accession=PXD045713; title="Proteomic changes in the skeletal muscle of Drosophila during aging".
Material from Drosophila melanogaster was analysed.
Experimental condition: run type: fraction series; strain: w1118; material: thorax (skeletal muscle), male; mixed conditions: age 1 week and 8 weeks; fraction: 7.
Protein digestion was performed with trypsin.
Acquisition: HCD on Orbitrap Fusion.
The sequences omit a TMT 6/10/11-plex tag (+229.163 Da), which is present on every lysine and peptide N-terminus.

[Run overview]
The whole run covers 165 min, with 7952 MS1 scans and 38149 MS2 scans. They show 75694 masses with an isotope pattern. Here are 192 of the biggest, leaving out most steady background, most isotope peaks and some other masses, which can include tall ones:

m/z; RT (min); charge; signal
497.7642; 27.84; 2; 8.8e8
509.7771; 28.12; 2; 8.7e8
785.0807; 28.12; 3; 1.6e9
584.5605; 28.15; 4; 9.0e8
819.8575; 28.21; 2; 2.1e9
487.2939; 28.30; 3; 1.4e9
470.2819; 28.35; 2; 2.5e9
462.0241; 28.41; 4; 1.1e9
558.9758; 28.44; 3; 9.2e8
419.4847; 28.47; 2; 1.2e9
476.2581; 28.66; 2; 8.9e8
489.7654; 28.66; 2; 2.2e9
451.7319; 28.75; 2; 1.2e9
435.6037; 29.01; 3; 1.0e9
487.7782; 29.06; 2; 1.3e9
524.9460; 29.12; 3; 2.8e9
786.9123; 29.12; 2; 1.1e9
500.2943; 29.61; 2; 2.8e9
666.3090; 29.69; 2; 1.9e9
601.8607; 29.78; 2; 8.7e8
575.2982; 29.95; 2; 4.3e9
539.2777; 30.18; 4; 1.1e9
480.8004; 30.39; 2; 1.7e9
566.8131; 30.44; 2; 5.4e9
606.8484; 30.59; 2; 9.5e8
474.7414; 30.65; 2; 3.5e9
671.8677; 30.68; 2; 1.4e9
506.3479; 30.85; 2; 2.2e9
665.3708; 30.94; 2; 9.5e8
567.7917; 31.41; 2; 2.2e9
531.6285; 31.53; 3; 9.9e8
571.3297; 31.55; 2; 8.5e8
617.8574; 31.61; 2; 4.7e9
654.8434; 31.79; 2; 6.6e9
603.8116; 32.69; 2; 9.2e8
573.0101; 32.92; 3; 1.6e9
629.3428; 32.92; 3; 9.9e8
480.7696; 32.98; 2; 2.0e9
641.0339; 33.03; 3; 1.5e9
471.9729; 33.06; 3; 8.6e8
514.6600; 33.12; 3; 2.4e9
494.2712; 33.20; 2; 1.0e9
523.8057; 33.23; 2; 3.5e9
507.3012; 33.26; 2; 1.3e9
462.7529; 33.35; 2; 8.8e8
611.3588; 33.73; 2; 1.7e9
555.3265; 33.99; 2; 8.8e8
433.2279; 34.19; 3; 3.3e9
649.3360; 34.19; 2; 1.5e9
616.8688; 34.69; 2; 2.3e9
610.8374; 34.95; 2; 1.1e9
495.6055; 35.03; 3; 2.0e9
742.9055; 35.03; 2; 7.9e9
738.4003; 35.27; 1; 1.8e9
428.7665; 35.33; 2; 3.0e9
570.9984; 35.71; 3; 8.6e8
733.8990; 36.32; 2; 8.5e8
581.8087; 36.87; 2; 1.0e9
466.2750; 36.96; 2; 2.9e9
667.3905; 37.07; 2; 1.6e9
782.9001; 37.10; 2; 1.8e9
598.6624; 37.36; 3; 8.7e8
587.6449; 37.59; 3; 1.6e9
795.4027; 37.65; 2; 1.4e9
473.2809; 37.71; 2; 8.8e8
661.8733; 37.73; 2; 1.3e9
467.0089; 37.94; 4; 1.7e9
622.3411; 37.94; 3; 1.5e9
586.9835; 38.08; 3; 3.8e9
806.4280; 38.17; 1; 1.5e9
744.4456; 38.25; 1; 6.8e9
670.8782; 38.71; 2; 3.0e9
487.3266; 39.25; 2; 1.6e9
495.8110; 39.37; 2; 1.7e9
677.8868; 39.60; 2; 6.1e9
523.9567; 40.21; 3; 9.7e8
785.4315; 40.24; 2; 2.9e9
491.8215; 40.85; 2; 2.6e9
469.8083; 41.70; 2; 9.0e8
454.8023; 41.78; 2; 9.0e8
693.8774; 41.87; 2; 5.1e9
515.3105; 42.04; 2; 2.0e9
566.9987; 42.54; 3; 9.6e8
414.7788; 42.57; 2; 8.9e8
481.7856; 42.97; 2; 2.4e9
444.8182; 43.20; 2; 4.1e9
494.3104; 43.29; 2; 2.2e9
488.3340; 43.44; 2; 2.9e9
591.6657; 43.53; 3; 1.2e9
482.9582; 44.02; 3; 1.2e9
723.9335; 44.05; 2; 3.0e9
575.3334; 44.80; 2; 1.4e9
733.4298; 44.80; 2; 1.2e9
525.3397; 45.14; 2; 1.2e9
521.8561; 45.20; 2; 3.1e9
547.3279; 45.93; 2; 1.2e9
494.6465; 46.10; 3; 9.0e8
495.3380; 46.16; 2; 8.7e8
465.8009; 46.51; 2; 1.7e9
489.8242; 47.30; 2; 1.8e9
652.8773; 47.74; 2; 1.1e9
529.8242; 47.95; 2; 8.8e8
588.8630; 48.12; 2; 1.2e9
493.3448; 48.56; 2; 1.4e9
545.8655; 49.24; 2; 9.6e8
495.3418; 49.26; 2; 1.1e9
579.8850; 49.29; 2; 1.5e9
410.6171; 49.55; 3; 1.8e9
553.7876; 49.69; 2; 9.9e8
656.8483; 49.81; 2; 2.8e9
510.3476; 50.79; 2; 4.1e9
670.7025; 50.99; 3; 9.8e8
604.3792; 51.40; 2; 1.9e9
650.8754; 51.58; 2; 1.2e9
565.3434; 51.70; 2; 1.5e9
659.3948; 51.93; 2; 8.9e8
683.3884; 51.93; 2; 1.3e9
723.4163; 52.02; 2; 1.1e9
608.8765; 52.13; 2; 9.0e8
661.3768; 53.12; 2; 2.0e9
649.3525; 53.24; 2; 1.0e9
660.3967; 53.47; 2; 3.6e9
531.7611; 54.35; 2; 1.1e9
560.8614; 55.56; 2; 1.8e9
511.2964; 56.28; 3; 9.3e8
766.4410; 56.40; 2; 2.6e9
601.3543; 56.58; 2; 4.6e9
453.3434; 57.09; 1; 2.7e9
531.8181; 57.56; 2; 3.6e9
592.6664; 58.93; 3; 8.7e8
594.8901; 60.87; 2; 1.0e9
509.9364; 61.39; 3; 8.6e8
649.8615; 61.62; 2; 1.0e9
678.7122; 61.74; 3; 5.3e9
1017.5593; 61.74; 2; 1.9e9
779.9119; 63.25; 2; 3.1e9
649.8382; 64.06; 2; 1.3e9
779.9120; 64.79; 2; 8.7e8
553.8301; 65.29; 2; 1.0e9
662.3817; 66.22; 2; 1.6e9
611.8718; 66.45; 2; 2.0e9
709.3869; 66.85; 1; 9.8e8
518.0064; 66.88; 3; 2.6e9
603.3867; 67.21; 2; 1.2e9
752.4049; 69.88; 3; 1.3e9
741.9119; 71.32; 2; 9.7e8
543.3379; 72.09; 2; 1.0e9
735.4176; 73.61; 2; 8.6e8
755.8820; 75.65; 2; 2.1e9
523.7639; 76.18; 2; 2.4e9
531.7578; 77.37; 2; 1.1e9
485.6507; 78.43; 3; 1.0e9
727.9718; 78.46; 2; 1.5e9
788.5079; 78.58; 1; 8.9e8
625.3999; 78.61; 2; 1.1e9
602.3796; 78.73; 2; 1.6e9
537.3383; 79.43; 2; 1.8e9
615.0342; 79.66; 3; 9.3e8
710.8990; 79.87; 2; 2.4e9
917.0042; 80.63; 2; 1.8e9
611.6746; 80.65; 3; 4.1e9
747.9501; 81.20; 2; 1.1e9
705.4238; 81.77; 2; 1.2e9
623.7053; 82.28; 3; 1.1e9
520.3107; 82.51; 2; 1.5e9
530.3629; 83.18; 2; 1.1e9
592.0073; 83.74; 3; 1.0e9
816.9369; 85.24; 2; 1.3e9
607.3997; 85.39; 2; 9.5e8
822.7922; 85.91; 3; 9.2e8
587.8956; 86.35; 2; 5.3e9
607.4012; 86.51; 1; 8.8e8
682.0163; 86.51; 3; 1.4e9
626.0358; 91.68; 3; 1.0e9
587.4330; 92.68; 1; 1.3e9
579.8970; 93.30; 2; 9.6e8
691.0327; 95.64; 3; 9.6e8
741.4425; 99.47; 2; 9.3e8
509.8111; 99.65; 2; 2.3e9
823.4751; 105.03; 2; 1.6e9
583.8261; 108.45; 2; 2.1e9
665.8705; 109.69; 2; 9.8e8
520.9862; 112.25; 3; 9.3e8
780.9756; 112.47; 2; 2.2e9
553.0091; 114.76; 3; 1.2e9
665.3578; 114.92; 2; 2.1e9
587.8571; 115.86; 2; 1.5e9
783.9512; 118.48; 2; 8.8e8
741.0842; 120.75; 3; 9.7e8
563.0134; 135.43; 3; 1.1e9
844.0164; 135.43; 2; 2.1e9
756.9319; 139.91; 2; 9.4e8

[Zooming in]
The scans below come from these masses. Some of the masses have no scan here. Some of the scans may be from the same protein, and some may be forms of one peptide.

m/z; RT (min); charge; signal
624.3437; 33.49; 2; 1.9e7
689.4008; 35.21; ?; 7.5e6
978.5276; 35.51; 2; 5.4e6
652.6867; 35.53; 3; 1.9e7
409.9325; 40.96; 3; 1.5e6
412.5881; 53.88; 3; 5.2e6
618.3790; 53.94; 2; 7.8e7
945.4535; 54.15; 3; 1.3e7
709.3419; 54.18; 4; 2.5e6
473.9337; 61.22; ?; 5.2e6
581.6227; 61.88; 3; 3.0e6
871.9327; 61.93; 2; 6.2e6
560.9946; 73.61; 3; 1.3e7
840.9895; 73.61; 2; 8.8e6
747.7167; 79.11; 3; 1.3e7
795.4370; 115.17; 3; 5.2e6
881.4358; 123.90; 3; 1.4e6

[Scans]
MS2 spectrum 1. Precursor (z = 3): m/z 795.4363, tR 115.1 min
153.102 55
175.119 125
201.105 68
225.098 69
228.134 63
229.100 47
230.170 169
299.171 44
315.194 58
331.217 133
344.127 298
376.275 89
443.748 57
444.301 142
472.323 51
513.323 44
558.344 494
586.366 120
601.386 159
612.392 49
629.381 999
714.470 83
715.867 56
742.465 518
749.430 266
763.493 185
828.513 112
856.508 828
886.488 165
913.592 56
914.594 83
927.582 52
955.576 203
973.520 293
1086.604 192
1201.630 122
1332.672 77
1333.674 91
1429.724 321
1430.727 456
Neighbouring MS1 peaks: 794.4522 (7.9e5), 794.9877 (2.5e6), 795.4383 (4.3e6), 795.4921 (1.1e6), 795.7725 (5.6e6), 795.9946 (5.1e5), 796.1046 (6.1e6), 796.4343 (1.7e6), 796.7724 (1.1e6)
Proposed peptide: TLNALNVPMDISHYNALLR
Chance of being right: 99%
Annotated peaks:
153.102 55 ?
175.119 125 y1
201.105 68 internal-PM-CO
225.098 69 internal-SH
228.134 63 internal-LN
229.100 47 internal-PM
230.170 169 cleaved tag
299.171 44 internal-LNA
315.194 58 ?
331.217 133 b1
344.127 298 internal-PMD
376.275 89 ?
443.748 57 y7 2+
444.301 142 b2
472.323 51 y4
513.323 44 ?
558.344 494 b3
586.366 120 y5
601.386 159 a4
612.392 49 ?
629.381 999 b4
714.470 83 a5
715.867 56 ?
742.465 518 b5
749.430 266 y6
763.493 185 ?
828.513 112 a6
856.508 828 b6
886.488 165 y7
913.592 56 ?
914.594 83 ?
927.582 52 a7
955.576 203 b7
973.520 293 y8
1086.604 192 y9
1201.630 122 y10
1332.672 77 y11
1333.674 91 y11 iso1
1429.724 321 y12
1430.727 456 y12 iso1

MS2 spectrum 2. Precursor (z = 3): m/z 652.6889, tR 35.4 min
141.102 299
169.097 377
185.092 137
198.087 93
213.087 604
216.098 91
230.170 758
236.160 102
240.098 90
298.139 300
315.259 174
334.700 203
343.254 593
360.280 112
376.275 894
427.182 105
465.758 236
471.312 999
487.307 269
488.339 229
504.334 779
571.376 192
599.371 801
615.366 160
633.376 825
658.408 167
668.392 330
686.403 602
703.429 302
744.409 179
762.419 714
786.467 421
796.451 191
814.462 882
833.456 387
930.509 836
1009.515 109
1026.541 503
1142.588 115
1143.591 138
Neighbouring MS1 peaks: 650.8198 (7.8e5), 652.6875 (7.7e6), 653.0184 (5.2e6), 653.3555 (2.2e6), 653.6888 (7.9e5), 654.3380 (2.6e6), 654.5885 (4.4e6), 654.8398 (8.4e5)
Proposed peptide: LQQSQPDPAEEQK
Chance of being right: 99%
Annotated peaks:
141.102 299 internal-PA-CO
169.097 377 internal-PA
185.092 137 internal-PD-CO
198.087 93 internal-QS-H2O
213.087 604 internal-PD
216.098 91 internal-QS
230.170 758 cleaved tag
236.160 102 ?
240.098 90 ?
298.139 300 internal-PAE
315.259 174 a1
334.700 203 ?
343.254 593 b1
360.280 112 ?
376.275 894 y1
427.182 105 internal-PAEE
465.758 236 y6 2+
471.312 999 b2
487.307 269 y2-NH3
488.339 229 ?
504.334 779 y2
571.376 192 a3
599.371 801 b3
615.366 160 y3-H2O
633.376 825 y3
658.408 167 a4
668.392 330 b4-H2O
686.403 602 b4
703.429 302 ?
744.409 179 y4-H2O
762.419 714 y4
786.467 421 a5
796.451 191 b5-H2O
814.462 882 b5
833.456 387 y5
930.509 836 y6
1009.515 109 b7-NH3
1026.541 503 b7
1142.588 115 y8
1143.591 138 y8 iso1

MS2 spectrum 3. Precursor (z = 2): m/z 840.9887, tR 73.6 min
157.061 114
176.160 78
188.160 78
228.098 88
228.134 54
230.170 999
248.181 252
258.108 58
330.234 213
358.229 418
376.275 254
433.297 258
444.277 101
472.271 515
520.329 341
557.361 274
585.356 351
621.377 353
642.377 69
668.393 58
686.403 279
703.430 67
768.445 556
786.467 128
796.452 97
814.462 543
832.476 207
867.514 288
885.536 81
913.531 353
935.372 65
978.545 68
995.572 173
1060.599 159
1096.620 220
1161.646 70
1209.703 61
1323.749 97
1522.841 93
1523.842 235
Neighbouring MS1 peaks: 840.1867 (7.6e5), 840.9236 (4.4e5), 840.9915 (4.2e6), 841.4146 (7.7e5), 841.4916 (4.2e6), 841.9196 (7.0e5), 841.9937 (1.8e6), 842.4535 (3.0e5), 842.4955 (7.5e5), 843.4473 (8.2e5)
Proposed peptide: QNLTQVFTSGK
Chance of being right: 99%
Annotated peaks:
157.061 114 ?
176.160 78 ?
188.160 78 ?
228.098 88 ?
228.134 54 internal-NL
230.170 999 cleaved tag
248.181 252 ?
258.108 58 ?
330.234 213 a1
358.229 418 b1
376.275 254 y1
433.297 258 y2
444.277 101 a2
472.271 515 b2
520.329 341 y3
557.361 274 a3
585.356 351 b3
621.377 353 y4
642.377 69 ?
668.393 58 b4-H2O
686.403 279 b4
703.430 67 ?
768.445 556 y5
786.467 128 a5
796.452 97 b5-H2O
814.462 543 b5
832.476 207 parent-NH3 2+
867.514 288 y6
885.536 81 a6
913.531 353 b6
935.372 65 ?
978.545 68 y7-NH3
995.572 173 y7
1060.599 159 b7
1096.620 220 y8
1161.646 70 b8
1209.703 61 y9
1323.749 97 y10
1522.841 93 ?
1523.842 235 ?

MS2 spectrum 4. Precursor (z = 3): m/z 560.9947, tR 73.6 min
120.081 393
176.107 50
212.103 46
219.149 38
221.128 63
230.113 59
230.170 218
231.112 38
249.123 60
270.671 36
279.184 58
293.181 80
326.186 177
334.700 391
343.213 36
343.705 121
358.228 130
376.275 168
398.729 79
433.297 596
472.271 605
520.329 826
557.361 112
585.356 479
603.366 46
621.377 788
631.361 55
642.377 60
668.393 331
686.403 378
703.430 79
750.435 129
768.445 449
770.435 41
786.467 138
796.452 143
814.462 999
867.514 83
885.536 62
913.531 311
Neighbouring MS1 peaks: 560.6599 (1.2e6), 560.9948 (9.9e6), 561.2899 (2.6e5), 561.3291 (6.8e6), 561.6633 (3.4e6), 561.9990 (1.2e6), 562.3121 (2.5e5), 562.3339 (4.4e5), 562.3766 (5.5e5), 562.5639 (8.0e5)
The same neutral mass as scan 3, at another charge and at about the same time. Shared peaks include scan 3's b5, b6, y1, y2, y3, y4, y5 and y6.
Proposed peptide: QNLTQVFTSGK
Chance of being right: 99%
Annotated peaks:
120.081 393 imm F
176.107 50 ?
212.103 46 internal-TQ-H2O
219.149 38 ?
221.128 63 internal-FT-CO
230.113 59 internal-TQ
230.170 218 cleaved tag
231.112 38 internal-FT-H2O
249.123 60 internal-FT
270.671 36 ?
279.184 58 ?
293.181 80 ?
326.186 177 ?
334.700 391 ?
343.213 36 ?
343.705 121 ?
358.228 130 b1
376.275 168 y1
398.729 79 ?
433.297 596 y2
472.271 605 b2
520.329 826 y3
557.361 112 a3
585.356 479 b3
603.366 46 y4-H2O
621.377 788 y4
631.361 55 ?
642.377 60 ?
668.393 331 b4-H2O
686.403 378 b4
703.430 79 ?
750.435 129 y5-H2O
768.445 449 y5
770.435 41 ?
786.467 138 a5
796.452 143 b5-H2O
814.462 999 b5
867.514 83 y6
885.536 62 a6
913.531 311 b6

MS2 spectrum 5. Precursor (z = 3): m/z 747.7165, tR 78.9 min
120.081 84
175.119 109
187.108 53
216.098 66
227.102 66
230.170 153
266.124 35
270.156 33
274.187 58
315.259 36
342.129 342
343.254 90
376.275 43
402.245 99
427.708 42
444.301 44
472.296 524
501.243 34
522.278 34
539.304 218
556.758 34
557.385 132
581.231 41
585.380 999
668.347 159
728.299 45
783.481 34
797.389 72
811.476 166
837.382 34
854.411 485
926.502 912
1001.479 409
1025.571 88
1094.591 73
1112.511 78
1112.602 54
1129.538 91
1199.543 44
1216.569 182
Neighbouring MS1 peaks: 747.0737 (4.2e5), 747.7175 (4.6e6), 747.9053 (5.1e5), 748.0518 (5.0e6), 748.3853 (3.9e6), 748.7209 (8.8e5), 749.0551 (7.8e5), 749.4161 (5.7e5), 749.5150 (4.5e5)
Proposed peptide: LELPEDVSQFGEEHQVR
Chance of being right: 99%
Annotated peaks:
120.081 84 imm F
175.119 109 y1
187.108 53 internal-VS
216.098 66 internal-SQ
227.102 66 internal-PE
230.170 153 cleaved tag
266.124 35 internal-HQ
270.156 33 y4 2+
274.187 58 y2
315.259 36 a1
342.129 342 internal-PED
343.254 90 b1
376.275 43 ?
402.245 99 y3
427.708 42 y7 2+
444.301 44 a2
472.296 524 b2
501.243 34 y8 2+
522.278 34 y4-NH3
539.304 218 y4
556.758 34 y9-NH3 2+
557.385 132 a3
581.231 41 ?
585.380 999 b3
668.347 159 y5
728.299 45 ?
783.481 34 a5
797.389 72 y6
811.476 166 b5
837.382 34 y7-NH3
854.411 485 y7
926.502 912 b6
1001.479 409 y8
1025.571 88 b7
1094.591 73 b8-H2O
1112.511 78 y9-NH3
1112.602 54 b8
1129.538 91 y9
1199.543 44 y10-NH3
1216.569 182 y10

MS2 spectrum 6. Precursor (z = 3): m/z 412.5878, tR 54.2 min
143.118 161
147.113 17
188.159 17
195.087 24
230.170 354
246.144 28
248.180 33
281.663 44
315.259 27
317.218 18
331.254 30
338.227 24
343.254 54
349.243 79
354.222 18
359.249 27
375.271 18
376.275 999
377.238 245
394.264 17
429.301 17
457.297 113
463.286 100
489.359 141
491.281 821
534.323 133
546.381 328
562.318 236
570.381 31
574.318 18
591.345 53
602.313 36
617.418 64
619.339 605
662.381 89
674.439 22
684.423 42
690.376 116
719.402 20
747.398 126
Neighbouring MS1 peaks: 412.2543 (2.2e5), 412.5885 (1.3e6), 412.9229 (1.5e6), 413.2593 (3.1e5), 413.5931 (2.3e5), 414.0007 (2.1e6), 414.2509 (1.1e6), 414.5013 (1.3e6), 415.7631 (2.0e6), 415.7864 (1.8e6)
Proposed peptide: FNAGAGLK
Chance of being right: 99%
Annotated peaks:
143.118 161 ?
147.113 17 ?
188.159 17 ?
195.087 24 ?
230.170 354 cleaved tag
246.144 28 ?
248.180 33 ?
281.663 44 ?
315.259 27 ?
317.218 18 ?
331.254 30 ?
338.227 24 ?
343.254 54 ?
349.243 79 a1
354.222 18 ?
359.249 27 y1-NH3
375.271 18 ?
376.275 999 y1
377.238 245 b1
394.264 17 ?
429.301 17 ?
457.297 113 ?
463.286 100 a2
489.359 141 y2
491.281 821 b2
534.323 133 a3
546.381 328 y3
562.318 236 b3
570.381 31 ?
574.318 18 ?
591.345 53 a4
602.313 36 b4-NH3
617.418 64 y4
619.339 605 b4
662.381 89 a5
674.439 22 y5
684.423 42 ?
690.376 116 b5
719.402 20 a6
747.398 126 b6

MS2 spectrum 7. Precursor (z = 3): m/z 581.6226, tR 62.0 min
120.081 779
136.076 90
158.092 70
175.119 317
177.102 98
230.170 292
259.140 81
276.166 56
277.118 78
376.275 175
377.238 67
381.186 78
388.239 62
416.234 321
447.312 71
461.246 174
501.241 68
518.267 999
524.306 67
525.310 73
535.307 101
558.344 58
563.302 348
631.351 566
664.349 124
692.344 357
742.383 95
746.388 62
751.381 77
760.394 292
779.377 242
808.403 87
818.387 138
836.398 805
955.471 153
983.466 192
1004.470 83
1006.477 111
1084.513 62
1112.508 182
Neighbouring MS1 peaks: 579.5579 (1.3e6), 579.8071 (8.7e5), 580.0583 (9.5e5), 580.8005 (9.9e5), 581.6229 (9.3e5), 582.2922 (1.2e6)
Proposed peptide: GEFESGFELGGQTR
Chance of being right: 99%
Annotated peaks:
120.081 779 imm F
136.076 90 ?
158.092 70 y1-NH3
175.119 317 y1
177.102 98 ?
230.170 292 cleaved tag
259.140 81 y2-NH3
276.166 56 y2
277.118 78 internal-EF
376.275 175 ?
377.238 67 ?
381.186 78 ?
388.239 62 a2
416.234 321 b2
447.312 71 ?
461.246 174 y4
501.241 68 y5-NH3
518.267 999 y5
524.306 67 ?
525.310 73 ?
535.307 101 a3
558.344 58 ?
563.302 348 b3
631.351 566 y6
664.349 124 a4
692.344 357 b4
742.383 95 y7-H2O
746.388 62 ?
751.381 77 a5
760.394 292 y7
779.377 242 b5
808.403 87 a6
818.387 138 b6-H2O
836.398 805 b6
955.471 153 a7
983.466 192 b7
1004.470 83 ?
1006.477 111 ?
1084.513 62 a8
1112.508 182 b8

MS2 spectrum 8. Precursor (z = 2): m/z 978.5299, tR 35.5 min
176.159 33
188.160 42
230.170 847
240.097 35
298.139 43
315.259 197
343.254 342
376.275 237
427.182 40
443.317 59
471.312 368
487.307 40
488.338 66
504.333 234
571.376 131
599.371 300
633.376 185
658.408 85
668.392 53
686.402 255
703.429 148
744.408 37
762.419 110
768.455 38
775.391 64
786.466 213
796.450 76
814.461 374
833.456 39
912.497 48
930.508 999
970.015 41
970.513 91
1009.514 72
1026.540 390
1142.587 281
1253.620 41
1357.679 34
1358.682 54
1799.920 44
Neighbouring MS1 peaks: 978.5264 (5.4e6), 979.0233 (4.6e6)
Same neutral mass as scan 2, in a different charge state and at about the same time. Recurring here: that scan's b7, y1, y2, y3, y4, y5, y6 and y8.
Proposed peptide: LQQSQPDPAEEQK
Chance of being right: 99%
Annotated peaks:
176.159 33 ?
188.160 42 ?
230.170 847 cleaved tag
240.097 35 ?
298.139 43 internal-PAE
315.259 197 a1
343.254 342 b1
376.275 237 y1
427.182 40 internal-PAEE
443.317 59 a2
471.312 368 b2
487.307 40 y2-NH3
488.338 66 ?
504.333 234 y2
571.376 131 a3
599.371 300 b3
633.376 185 y3
658.408 85 a4
668.392 53 b4-H2O
686.402 255 b4
703.429 148 ?
744.408 37 y4-H2O
762.419 110 y4
768.455 38 ?
775.391 64 ?
786.466 213 a5
796.450 76 b5-H2O
814.461 374 b5
833.456 39 y5
912.497 48 y6-H2O
930.508 999 y6
970.015 41 parent-NH3 2+
970.513 91 parent-NH3 2+ iso1
1009.514 72 b7-NH3
1026.540 390 b7
1142.587 281 y8
1253.620 41 y9-NH3
1357.679 34 y10
1358.682 54 y10 iso1
1799.920 44 ?

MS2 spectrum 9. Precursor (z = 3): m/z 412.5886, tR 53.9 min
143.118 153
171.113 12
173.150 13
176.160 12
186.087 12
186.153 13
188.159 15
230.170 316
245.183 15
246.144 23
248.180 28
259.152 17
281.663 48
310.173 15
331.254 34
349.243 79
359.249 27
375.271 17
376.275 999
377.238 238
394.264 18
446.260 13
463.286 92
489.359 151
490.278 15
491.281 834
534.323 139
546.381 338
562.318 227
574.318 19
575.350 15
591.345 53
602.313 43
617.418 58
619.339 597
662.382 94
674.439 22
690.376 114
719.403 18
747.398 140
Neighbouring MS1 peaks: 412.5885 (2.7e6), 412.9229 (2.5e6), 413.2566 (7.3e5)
Same precursor as scan 6 and at about the same time. Shared peaks include scan 6's b4, b5, b6, y1, y2, y3, y4 and y5.
Proposed peptide: FNAGAGLK
Chance of being right: 99%
Annotated peaks:
143.118 153 internal-GL-CO
171.113 12 internal-GL
173.150 13 ?
176.160 12 ?
186.087 12 internal-NA
186.153 13 ?
188.159 15 ?
230.170 316 cleaved tag
245.183 15 y2 2+
246.144 23 ?
248.180 28 ?
259.152 17 ?
281.663 48 ?
310.173 15 ?
331.254 34 ?
349.243 79 a1
359.249 27 y1-NH3
375.271 17 ?
376.275 999 y1
377.238 238 b1
394.264 18 ?
446.260 13 ?
463.286 92 a2
489.359 151 y2
490.278 15 ?
491.281 834 b2
534.323 139 a3
546.381 338 y3
562.318 227 b3
574.318 19 ?
575.350 15 ?
591.345 53 a4
602.313 43 b4-NH3
617.418 58 y4
619.339 597 b4
662.382 94 a5
674.439 22 y5
690.376 114 b5
719.403 18 a6
747.398 140 b6

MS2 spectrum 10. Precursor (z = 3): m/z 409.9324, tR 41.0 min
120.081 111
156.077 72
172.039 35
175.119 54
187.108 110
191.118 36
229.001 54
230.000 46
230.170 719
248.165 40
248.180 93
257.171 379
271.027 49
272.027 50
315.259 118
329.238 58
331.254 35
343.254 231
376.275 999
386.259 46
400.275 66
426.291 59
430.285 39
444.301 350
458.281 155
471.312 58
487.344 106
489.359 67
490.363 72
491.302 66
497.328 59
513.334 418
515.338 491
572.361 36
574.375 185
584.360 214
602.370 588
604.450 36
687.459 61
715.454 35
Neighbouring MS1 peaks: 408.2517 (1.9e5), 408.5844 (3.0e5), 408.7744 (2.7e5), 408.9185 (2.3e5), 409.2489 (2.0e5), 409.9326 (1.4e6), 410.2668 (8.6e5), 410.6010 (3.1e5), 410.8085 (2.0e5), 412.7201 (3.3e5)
Proposed peptide: LTASIHK
Chance of being right: 99%
Annotated peaks:
120.081 111 ?
156.077 72 ?
172.039 35 ?
175.119 54 ?
187.108 110 ?
191.118 36 ?
229.001 54 ?
230.000 46 ?
230.170 719 cleaved tag
248.165 40 ?
248.180 93 ?
257.171 379 y2 2+
271.027 49 ?
272.027 50 ?
315.259 118 a1
329.238 58 ?
331.254 35 ?
343.254 231 b1
376.275 999 y1
386.259 46 ?
400.275 66 ?
426.291 59 b2-H2O
430.285 39 ?
444.301 350 b2
458.281 155 ?
471.312 58 ?
487.344 106 a3
489.359 67 ?
490.363 72 ?
491.302 66 ?
497.328 59 b3-H2O
513.334 418 y2
515.338 491 b3
572.361 36 ?
574.375 185 a4
584.360 214 b4-H2O
602.370 588 b4
604.450 36 ?
687.459 61 a5
715.454 35 b5

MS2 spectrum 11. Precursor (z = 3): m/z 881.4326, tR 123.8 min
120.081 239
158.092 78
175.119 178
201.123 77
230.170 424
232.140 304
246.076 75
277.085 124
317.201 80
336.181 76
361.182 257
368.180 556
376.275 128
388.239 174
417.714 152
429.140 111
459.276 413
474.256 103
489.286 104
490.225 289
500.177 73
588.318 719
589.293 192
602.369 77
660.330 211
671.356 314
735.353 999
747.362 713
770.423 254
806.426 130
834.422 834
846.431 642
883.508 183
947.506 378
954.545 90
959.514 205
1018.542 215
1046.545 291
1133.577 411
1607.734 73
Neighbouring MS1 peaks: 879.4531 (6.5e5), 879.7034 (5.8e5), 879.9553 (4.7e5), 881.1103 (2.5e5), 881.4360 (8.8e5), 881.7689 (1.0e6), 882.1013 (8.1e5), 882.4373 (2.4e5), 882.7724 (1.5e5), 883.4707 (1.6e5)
Proposed peptide: SAAEM(+15.99)VLADDNFSSIVSAVEEGR
Chance of being right: 99%
Annotated peaks:
120.081 239 imm F
158.092 78 y1-NH3
175.119 178 y1
201.123 77 internal-SI
230.170 424 cleaved tag
232.140 304 y2
246.076 75 ?
277.085 124 internal-EM(+15.99)
317.201 80 b1
336.181 76 ?
361.182 257 y3
368.180 556 ?
376.275 128 ?
388.239 174 b2
417.714 152 ?
429.140 111 ?
459.276 413 b3
474.256 103 ?
489.286 104 ?
490.225 289 y4
500.177 73 ?
588.318 719 b4
589.293 192 y5
602.369 77 ?
660.330 211 y6
671.356 314 b5-CH4SO
735.353 999 b5
747.362 713 y7
770.423 254 b6-CH4SO
806.426 130 a6
834.422 834 b6
846.431 642 y8
883.508 183 b7-CH4SO
947.506 378 b7
954.545 90 b8-CH4SO
959.514 205 y9
1018.542 215 b8
1046.545 291 y10
1133.577 411 b9
1607.734 73 ?

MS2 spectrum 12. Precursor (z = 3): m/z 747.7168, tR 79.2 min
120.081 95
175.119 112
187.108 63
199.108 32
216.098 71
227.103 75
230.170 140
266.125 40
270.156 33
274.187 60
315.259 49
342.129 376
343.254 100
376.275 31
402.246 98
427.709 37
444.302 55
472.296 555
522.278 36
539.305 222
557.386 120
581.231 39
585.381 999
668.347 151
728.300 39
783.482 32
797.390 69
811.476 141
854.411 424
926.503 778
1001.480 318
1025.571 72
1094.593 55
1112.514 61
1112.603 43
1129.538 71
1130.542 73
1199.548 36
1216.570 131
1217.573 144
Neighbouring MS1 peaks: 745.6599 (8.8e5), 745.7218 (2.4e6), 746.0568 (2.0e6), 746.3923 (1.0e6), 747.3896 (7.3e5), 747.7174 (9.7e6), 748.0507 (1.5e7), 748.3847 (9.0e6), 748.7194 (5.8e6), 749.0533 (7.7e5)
The same precursor as scan 5 and at about the same time. The peaks in common include that scan's y4 2+, y5, y6, y7, y7 2+, y8, y9 and y10.
Proposed peptide: LELPEDVSQFGEEHQVR
Chance of being right: 99%
Annotated peaks:
120.081 95 imm F
175.119 112 y1
187.108 63 internal-VS
199.108 32 internal-PE-CO
216.098 71 internal-SQ
227.103 75 internal-PE
230.170 140 cleaved tag
266.125 40 internal-HQ
270.156 33 y4 2+
274.187 60 y2
315.259 49 a1
342.129 376 internal-PED
343.254 100 b1
376.275 31 ?
402.246 98 y3
427.709 37 y7 2+
444.302 55 a2
472.296 555 b2
522.278 36 y4-NH3
539.305 222 y4
557.386 120 a3
581.231 39 ?
585.381 999 b3
668.347 151 y5
728.300 39 ?
783.482 32 a5
797.390 69 y6
811.476 141 b5
854.411 424 y7
926.503 778 b6
1001.480 318 y8
1025.571 72 b7
1094.593 55 b8-H2O
1112.514 61 y9-NH3
1112.603 43 b8
1129.538 71 y9
1130.542 73 y9 iso1
1199.548 36 y10-NH3
1216.570 131 y10
1217.573 144 y10 iso1

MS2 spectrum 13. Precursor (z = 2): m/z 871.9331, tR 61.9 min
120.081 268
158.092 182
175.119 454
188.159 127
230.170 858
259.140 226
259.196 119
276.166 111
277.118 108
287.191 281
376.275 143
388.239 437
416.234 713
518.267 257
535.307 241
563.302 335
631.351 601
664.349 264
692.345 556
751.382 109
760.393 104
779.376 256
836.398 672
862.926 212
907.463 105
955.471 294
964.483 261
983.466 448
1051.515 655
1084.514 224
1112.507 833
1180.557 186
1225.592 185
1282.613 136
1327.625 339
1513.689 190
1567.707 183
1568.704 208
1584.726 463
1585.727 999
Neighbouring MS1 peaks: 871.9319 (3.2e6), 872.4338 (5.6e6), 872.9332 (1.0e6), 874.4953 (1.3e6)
Same neutral mass as scan 7, at another charge and at about the same time. Shared peaks include scan 7's b6, b7, b8, y1, y2, y5, y6 and y7.
Proposed peptide: GEFESGFELGGQTR
Chance of being right: 99%
Annotated peaks:
120.081 268 imm F
158.092 182 y1-NH3
175.119 454 y1
188.159 127 ?
230.170 858 cleaved tag
259.140 226 y2-NH3
259.196 119 a1
276.166 111 y2
277.118 108 internal-EF
287.191 281 b1
376.275 143 ?
388.239 437 a2
416.234 713 b2
518.267 257 y5
535.307 241 a3
563.302 335 b3
631.351 601 y6
664.349 264 a4
692.345 556 b4
751.382 109 a5
760.393 104 y7
779.376 256 b5
836.398 672 b6
862.926 212 parent-H2O 2+
907.463 105 y8
955.471 294 a7
964.483 261 y9
983.466 448 b7
1051.515 655 y10
1084.514 224 a8
1112.507 833 b8
1180.557 186 y11
1225.592 185 b9
1282.613 136 b10
1327.625 339 y12
1513.689 190 ?
1567.707 183 ?
1568.704 208 ?
1584.726 463 ?
1585.727 999 ?

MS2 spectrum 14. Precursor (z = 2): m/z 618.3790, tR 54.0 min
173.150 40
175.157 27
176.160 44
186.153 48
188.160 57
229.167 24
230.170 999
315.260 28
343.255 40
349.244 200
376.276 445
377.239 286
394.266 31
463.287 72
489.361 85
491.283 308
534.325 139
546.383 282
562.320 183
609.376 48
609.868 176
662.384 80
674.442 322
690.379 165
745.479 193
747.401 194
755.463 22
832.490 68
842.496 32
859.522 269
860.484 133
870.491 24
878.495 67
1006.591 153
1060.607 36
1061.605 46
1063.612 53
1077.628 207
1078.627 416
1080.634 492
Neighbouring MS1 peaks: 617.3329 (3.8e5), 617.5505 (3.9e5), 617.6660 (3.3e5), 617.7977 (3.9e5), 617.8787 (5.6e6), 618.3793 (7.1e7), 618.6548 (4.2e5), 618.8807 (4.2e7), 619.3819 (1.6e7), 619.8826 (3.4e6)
The same neutral mass as scan 9, in a different charge state and at about the same time. Shared peaks include scan 9's b2, b3, b5, b6, y1, y2, y3 and y5.
Proposed peptide: FNAGAGLK
Chance of being right: 99%
Annotated peaks:
173.150 40 ?
175.157 27 ?
176.160 44 ?
186.153 48 ?
188.160 57 ?
229.167 24 ?
230.170 999 cleaved tag
315.260 28 ?
343.255 40 ?
349.244 200 a1
376.276 445 y1
377.239 286 b1
394.266 31 ?
463.287 72 a2
489.361 85 y2
491.283 308 b2
534.325 139 a3
546.383 282 y3
562.320 183 b3
609.376 48 parent-H2O 2+
609.868 176 parent-NH3 2+
662.384 80 a5
674.442 322 y5
690.379 165 b5
745.479 193 y6
747.401 194 b6
755.463 22 ?
832.490 68 a7
842.496 32 y7-NH3
859.522 269 y7
860.484 133 b7
870.491 24 ?
878.495 67 ?
1006.591 153 ?
1060.607 36 ?
1061.605 46 ?
1063.612 53 ?
1077.628 207 ?
1078.627 416 ?
1080.634 492 ?

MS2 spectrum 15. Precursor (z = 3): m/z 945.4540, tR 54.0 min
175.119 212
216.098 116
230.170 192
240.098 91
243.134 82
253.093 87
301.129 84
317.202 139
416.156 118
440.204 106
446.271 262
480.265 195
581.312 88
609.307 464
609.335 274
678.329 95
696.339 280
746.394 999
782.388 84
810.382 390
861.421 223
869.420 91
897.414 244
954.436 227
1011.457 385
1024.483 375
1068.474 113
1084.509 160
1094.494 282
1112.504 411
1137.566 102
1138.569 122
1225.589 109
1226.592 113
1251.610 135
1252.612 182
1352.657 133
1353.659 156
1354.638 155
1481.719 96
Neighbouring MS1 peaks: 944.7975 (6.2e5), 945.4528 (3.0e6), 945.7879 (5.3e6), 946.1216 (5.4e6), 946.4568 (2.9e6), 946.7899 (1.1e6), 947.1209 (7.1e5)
Proposed peptide: SYESNSGGTLEQTNIYDHYGTLR
Chance of being right: 99%
Annotated peaks:
175.119 212 y1
216.098 116 internal-TN
230.170 192 cleaved tag
240.098 91 ?
243.134 82 internal-LE
253.093 87 internal-DH
301.129 84 internal-HY
317.202 139 b1
416.156 118 internal-YDH
440.204 106 ?
446.271 262 y4
480.265 195 b2
581.312 88 a3
609.307 464 b3
609.335 274 y5
678.329 95 b4-H2O
696.339 280 b4
746.394 999 y6
782.388 84 a5
810.382 390 b5
861.421 223 y7
869.420 91 a6
897.414 244 b6
954.436 227 b7
1011.457 385 b8
1024.483 375 y8
1068.474 113 ?
1084.509 160 a9
1094.494 282 b9-H2O
1112.504 411 b9
1137.566 102 y9
1138.569 122 y9 iso1
1225.589 109 b10
1226.592 113 b10 iso1
1251.610 135 y10
1252.612 182 y10 iso1
1352.657 133 y11
1353.659 156 y11 iso1
1354.638 155 b11
1481.719 96 ?

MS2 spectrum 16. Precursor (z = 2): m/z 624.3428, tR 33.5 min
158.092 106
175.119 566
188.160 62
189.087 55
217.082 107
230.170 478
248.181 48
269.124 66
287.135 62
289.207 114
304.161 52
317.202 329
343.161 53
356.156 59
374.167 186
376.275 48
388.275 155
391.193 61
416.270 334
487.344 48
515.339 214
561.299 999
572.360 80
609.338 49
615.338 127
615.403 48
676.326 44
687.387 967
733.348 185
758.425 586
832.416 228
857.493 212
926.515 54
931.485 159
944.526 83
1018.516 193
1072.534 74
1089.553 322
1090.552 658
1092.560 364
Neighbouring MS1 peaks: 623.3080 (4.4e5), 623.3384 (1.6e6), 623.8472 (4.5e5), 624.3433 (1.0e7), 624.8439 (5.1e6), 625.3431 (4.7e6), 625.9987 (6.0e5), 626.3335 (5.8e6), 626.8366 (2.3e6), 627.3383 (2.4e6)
Proposed peptide: SVVGDAVSER
Chance of being right: 99%
Annotated peaks:
158.092 106 y1-NH3
175.119 566 y1
188.160 62 ?
189.087 55 internal-SE-CO
217.082 107 internal-SE
230.170 478 cleaved tag
248.181 48 ?
269.124 66 ?
287.135 62 y2-NH3
289.207 114 a1
304.161 52 y2
317.202 329 b1
343.161 53 internal-VGDA
356.156 59 ?
374.167 186 y3-NH3
376.275 48 ?
388.275 155 a2
391.193 61 y3
416.270 334 b2
487.344 48 a3
515.339 214 b3
561.299 999 y5
572.360 80 b4
609.338 49 ?
615.338 127 parent-H2O 2+
615.403 48 ?
676.326 44 y6
687.387 967 b5
733.348 185 y7
758.425 586 b6
832.416 228 y8
857.493 212 b7
926.515 54 b8-H2O
931.485 159 y9
944.526 83 b8
1018.516 193 ?
1072.534 74 ?
1089.553 322 ?
1090.552 658 ?
1092.560 364 ?

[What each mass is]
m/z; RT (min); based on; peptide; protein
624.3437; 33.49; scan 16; SVVGDAVSER; HBS1
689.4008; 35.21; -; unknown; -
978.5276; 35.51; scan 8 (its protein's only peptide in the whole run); LQQSQPDPAEEQK; Tom5 (rests on one peptide)
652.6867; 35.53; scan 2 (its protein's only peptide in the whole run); LQQSQPDPAEEQK; Tom5 (rests on one peptide)
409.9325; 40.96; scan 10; LTASIHK; HBS1
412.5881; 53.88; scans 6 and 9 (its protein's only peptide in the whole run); FNAGAGLK; CG1354 (rests on one peptide)
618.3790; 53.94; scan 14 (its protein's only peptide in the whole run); FNAGAGLK; CG1354 (rests on one peptide)
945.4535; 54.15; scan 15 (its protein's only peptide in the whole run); SYESNSGGTLEQTNIYDHYGTLR; Vago (rests on one peptide)
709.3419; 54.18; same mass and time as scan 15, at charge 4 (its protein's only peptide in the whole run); SYESNSGGTLEQTNIYDHYGTLR; Vago (rests on one peptide)
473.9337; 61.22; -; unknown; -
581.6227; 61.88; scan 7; GEFESGFELGGQTR; HBS1
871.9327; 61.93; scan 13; GEFESGFELGGQTR; HBS1
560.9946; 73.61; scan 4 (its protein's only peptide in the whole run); QNLTQVFTSGK; Cyp6a13 (rests on one peptide)
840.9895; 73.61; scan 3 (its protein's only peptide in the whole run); QNLTQVFTSGK; Cyp6a13 (rests on one peptide)
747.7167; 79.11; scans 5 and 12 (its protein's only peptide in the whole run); LELPEDVSQFGEEHQVR; Amacr (rests on one peptide)
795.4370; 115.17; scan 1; TLNALNVPMDISHYNALLR; bsf
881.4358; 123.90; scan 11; SAAEM(+15.99)VLADDNFSSIVSAVEEGR; SERCA

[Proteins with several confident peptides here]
- Scans 7, 10, 13 and 16: 3 peptides of Protein HBS1 (HBS1, Q9W074). These scans cover residues 109-118, 361-374 and 603-609 of its 670 residues.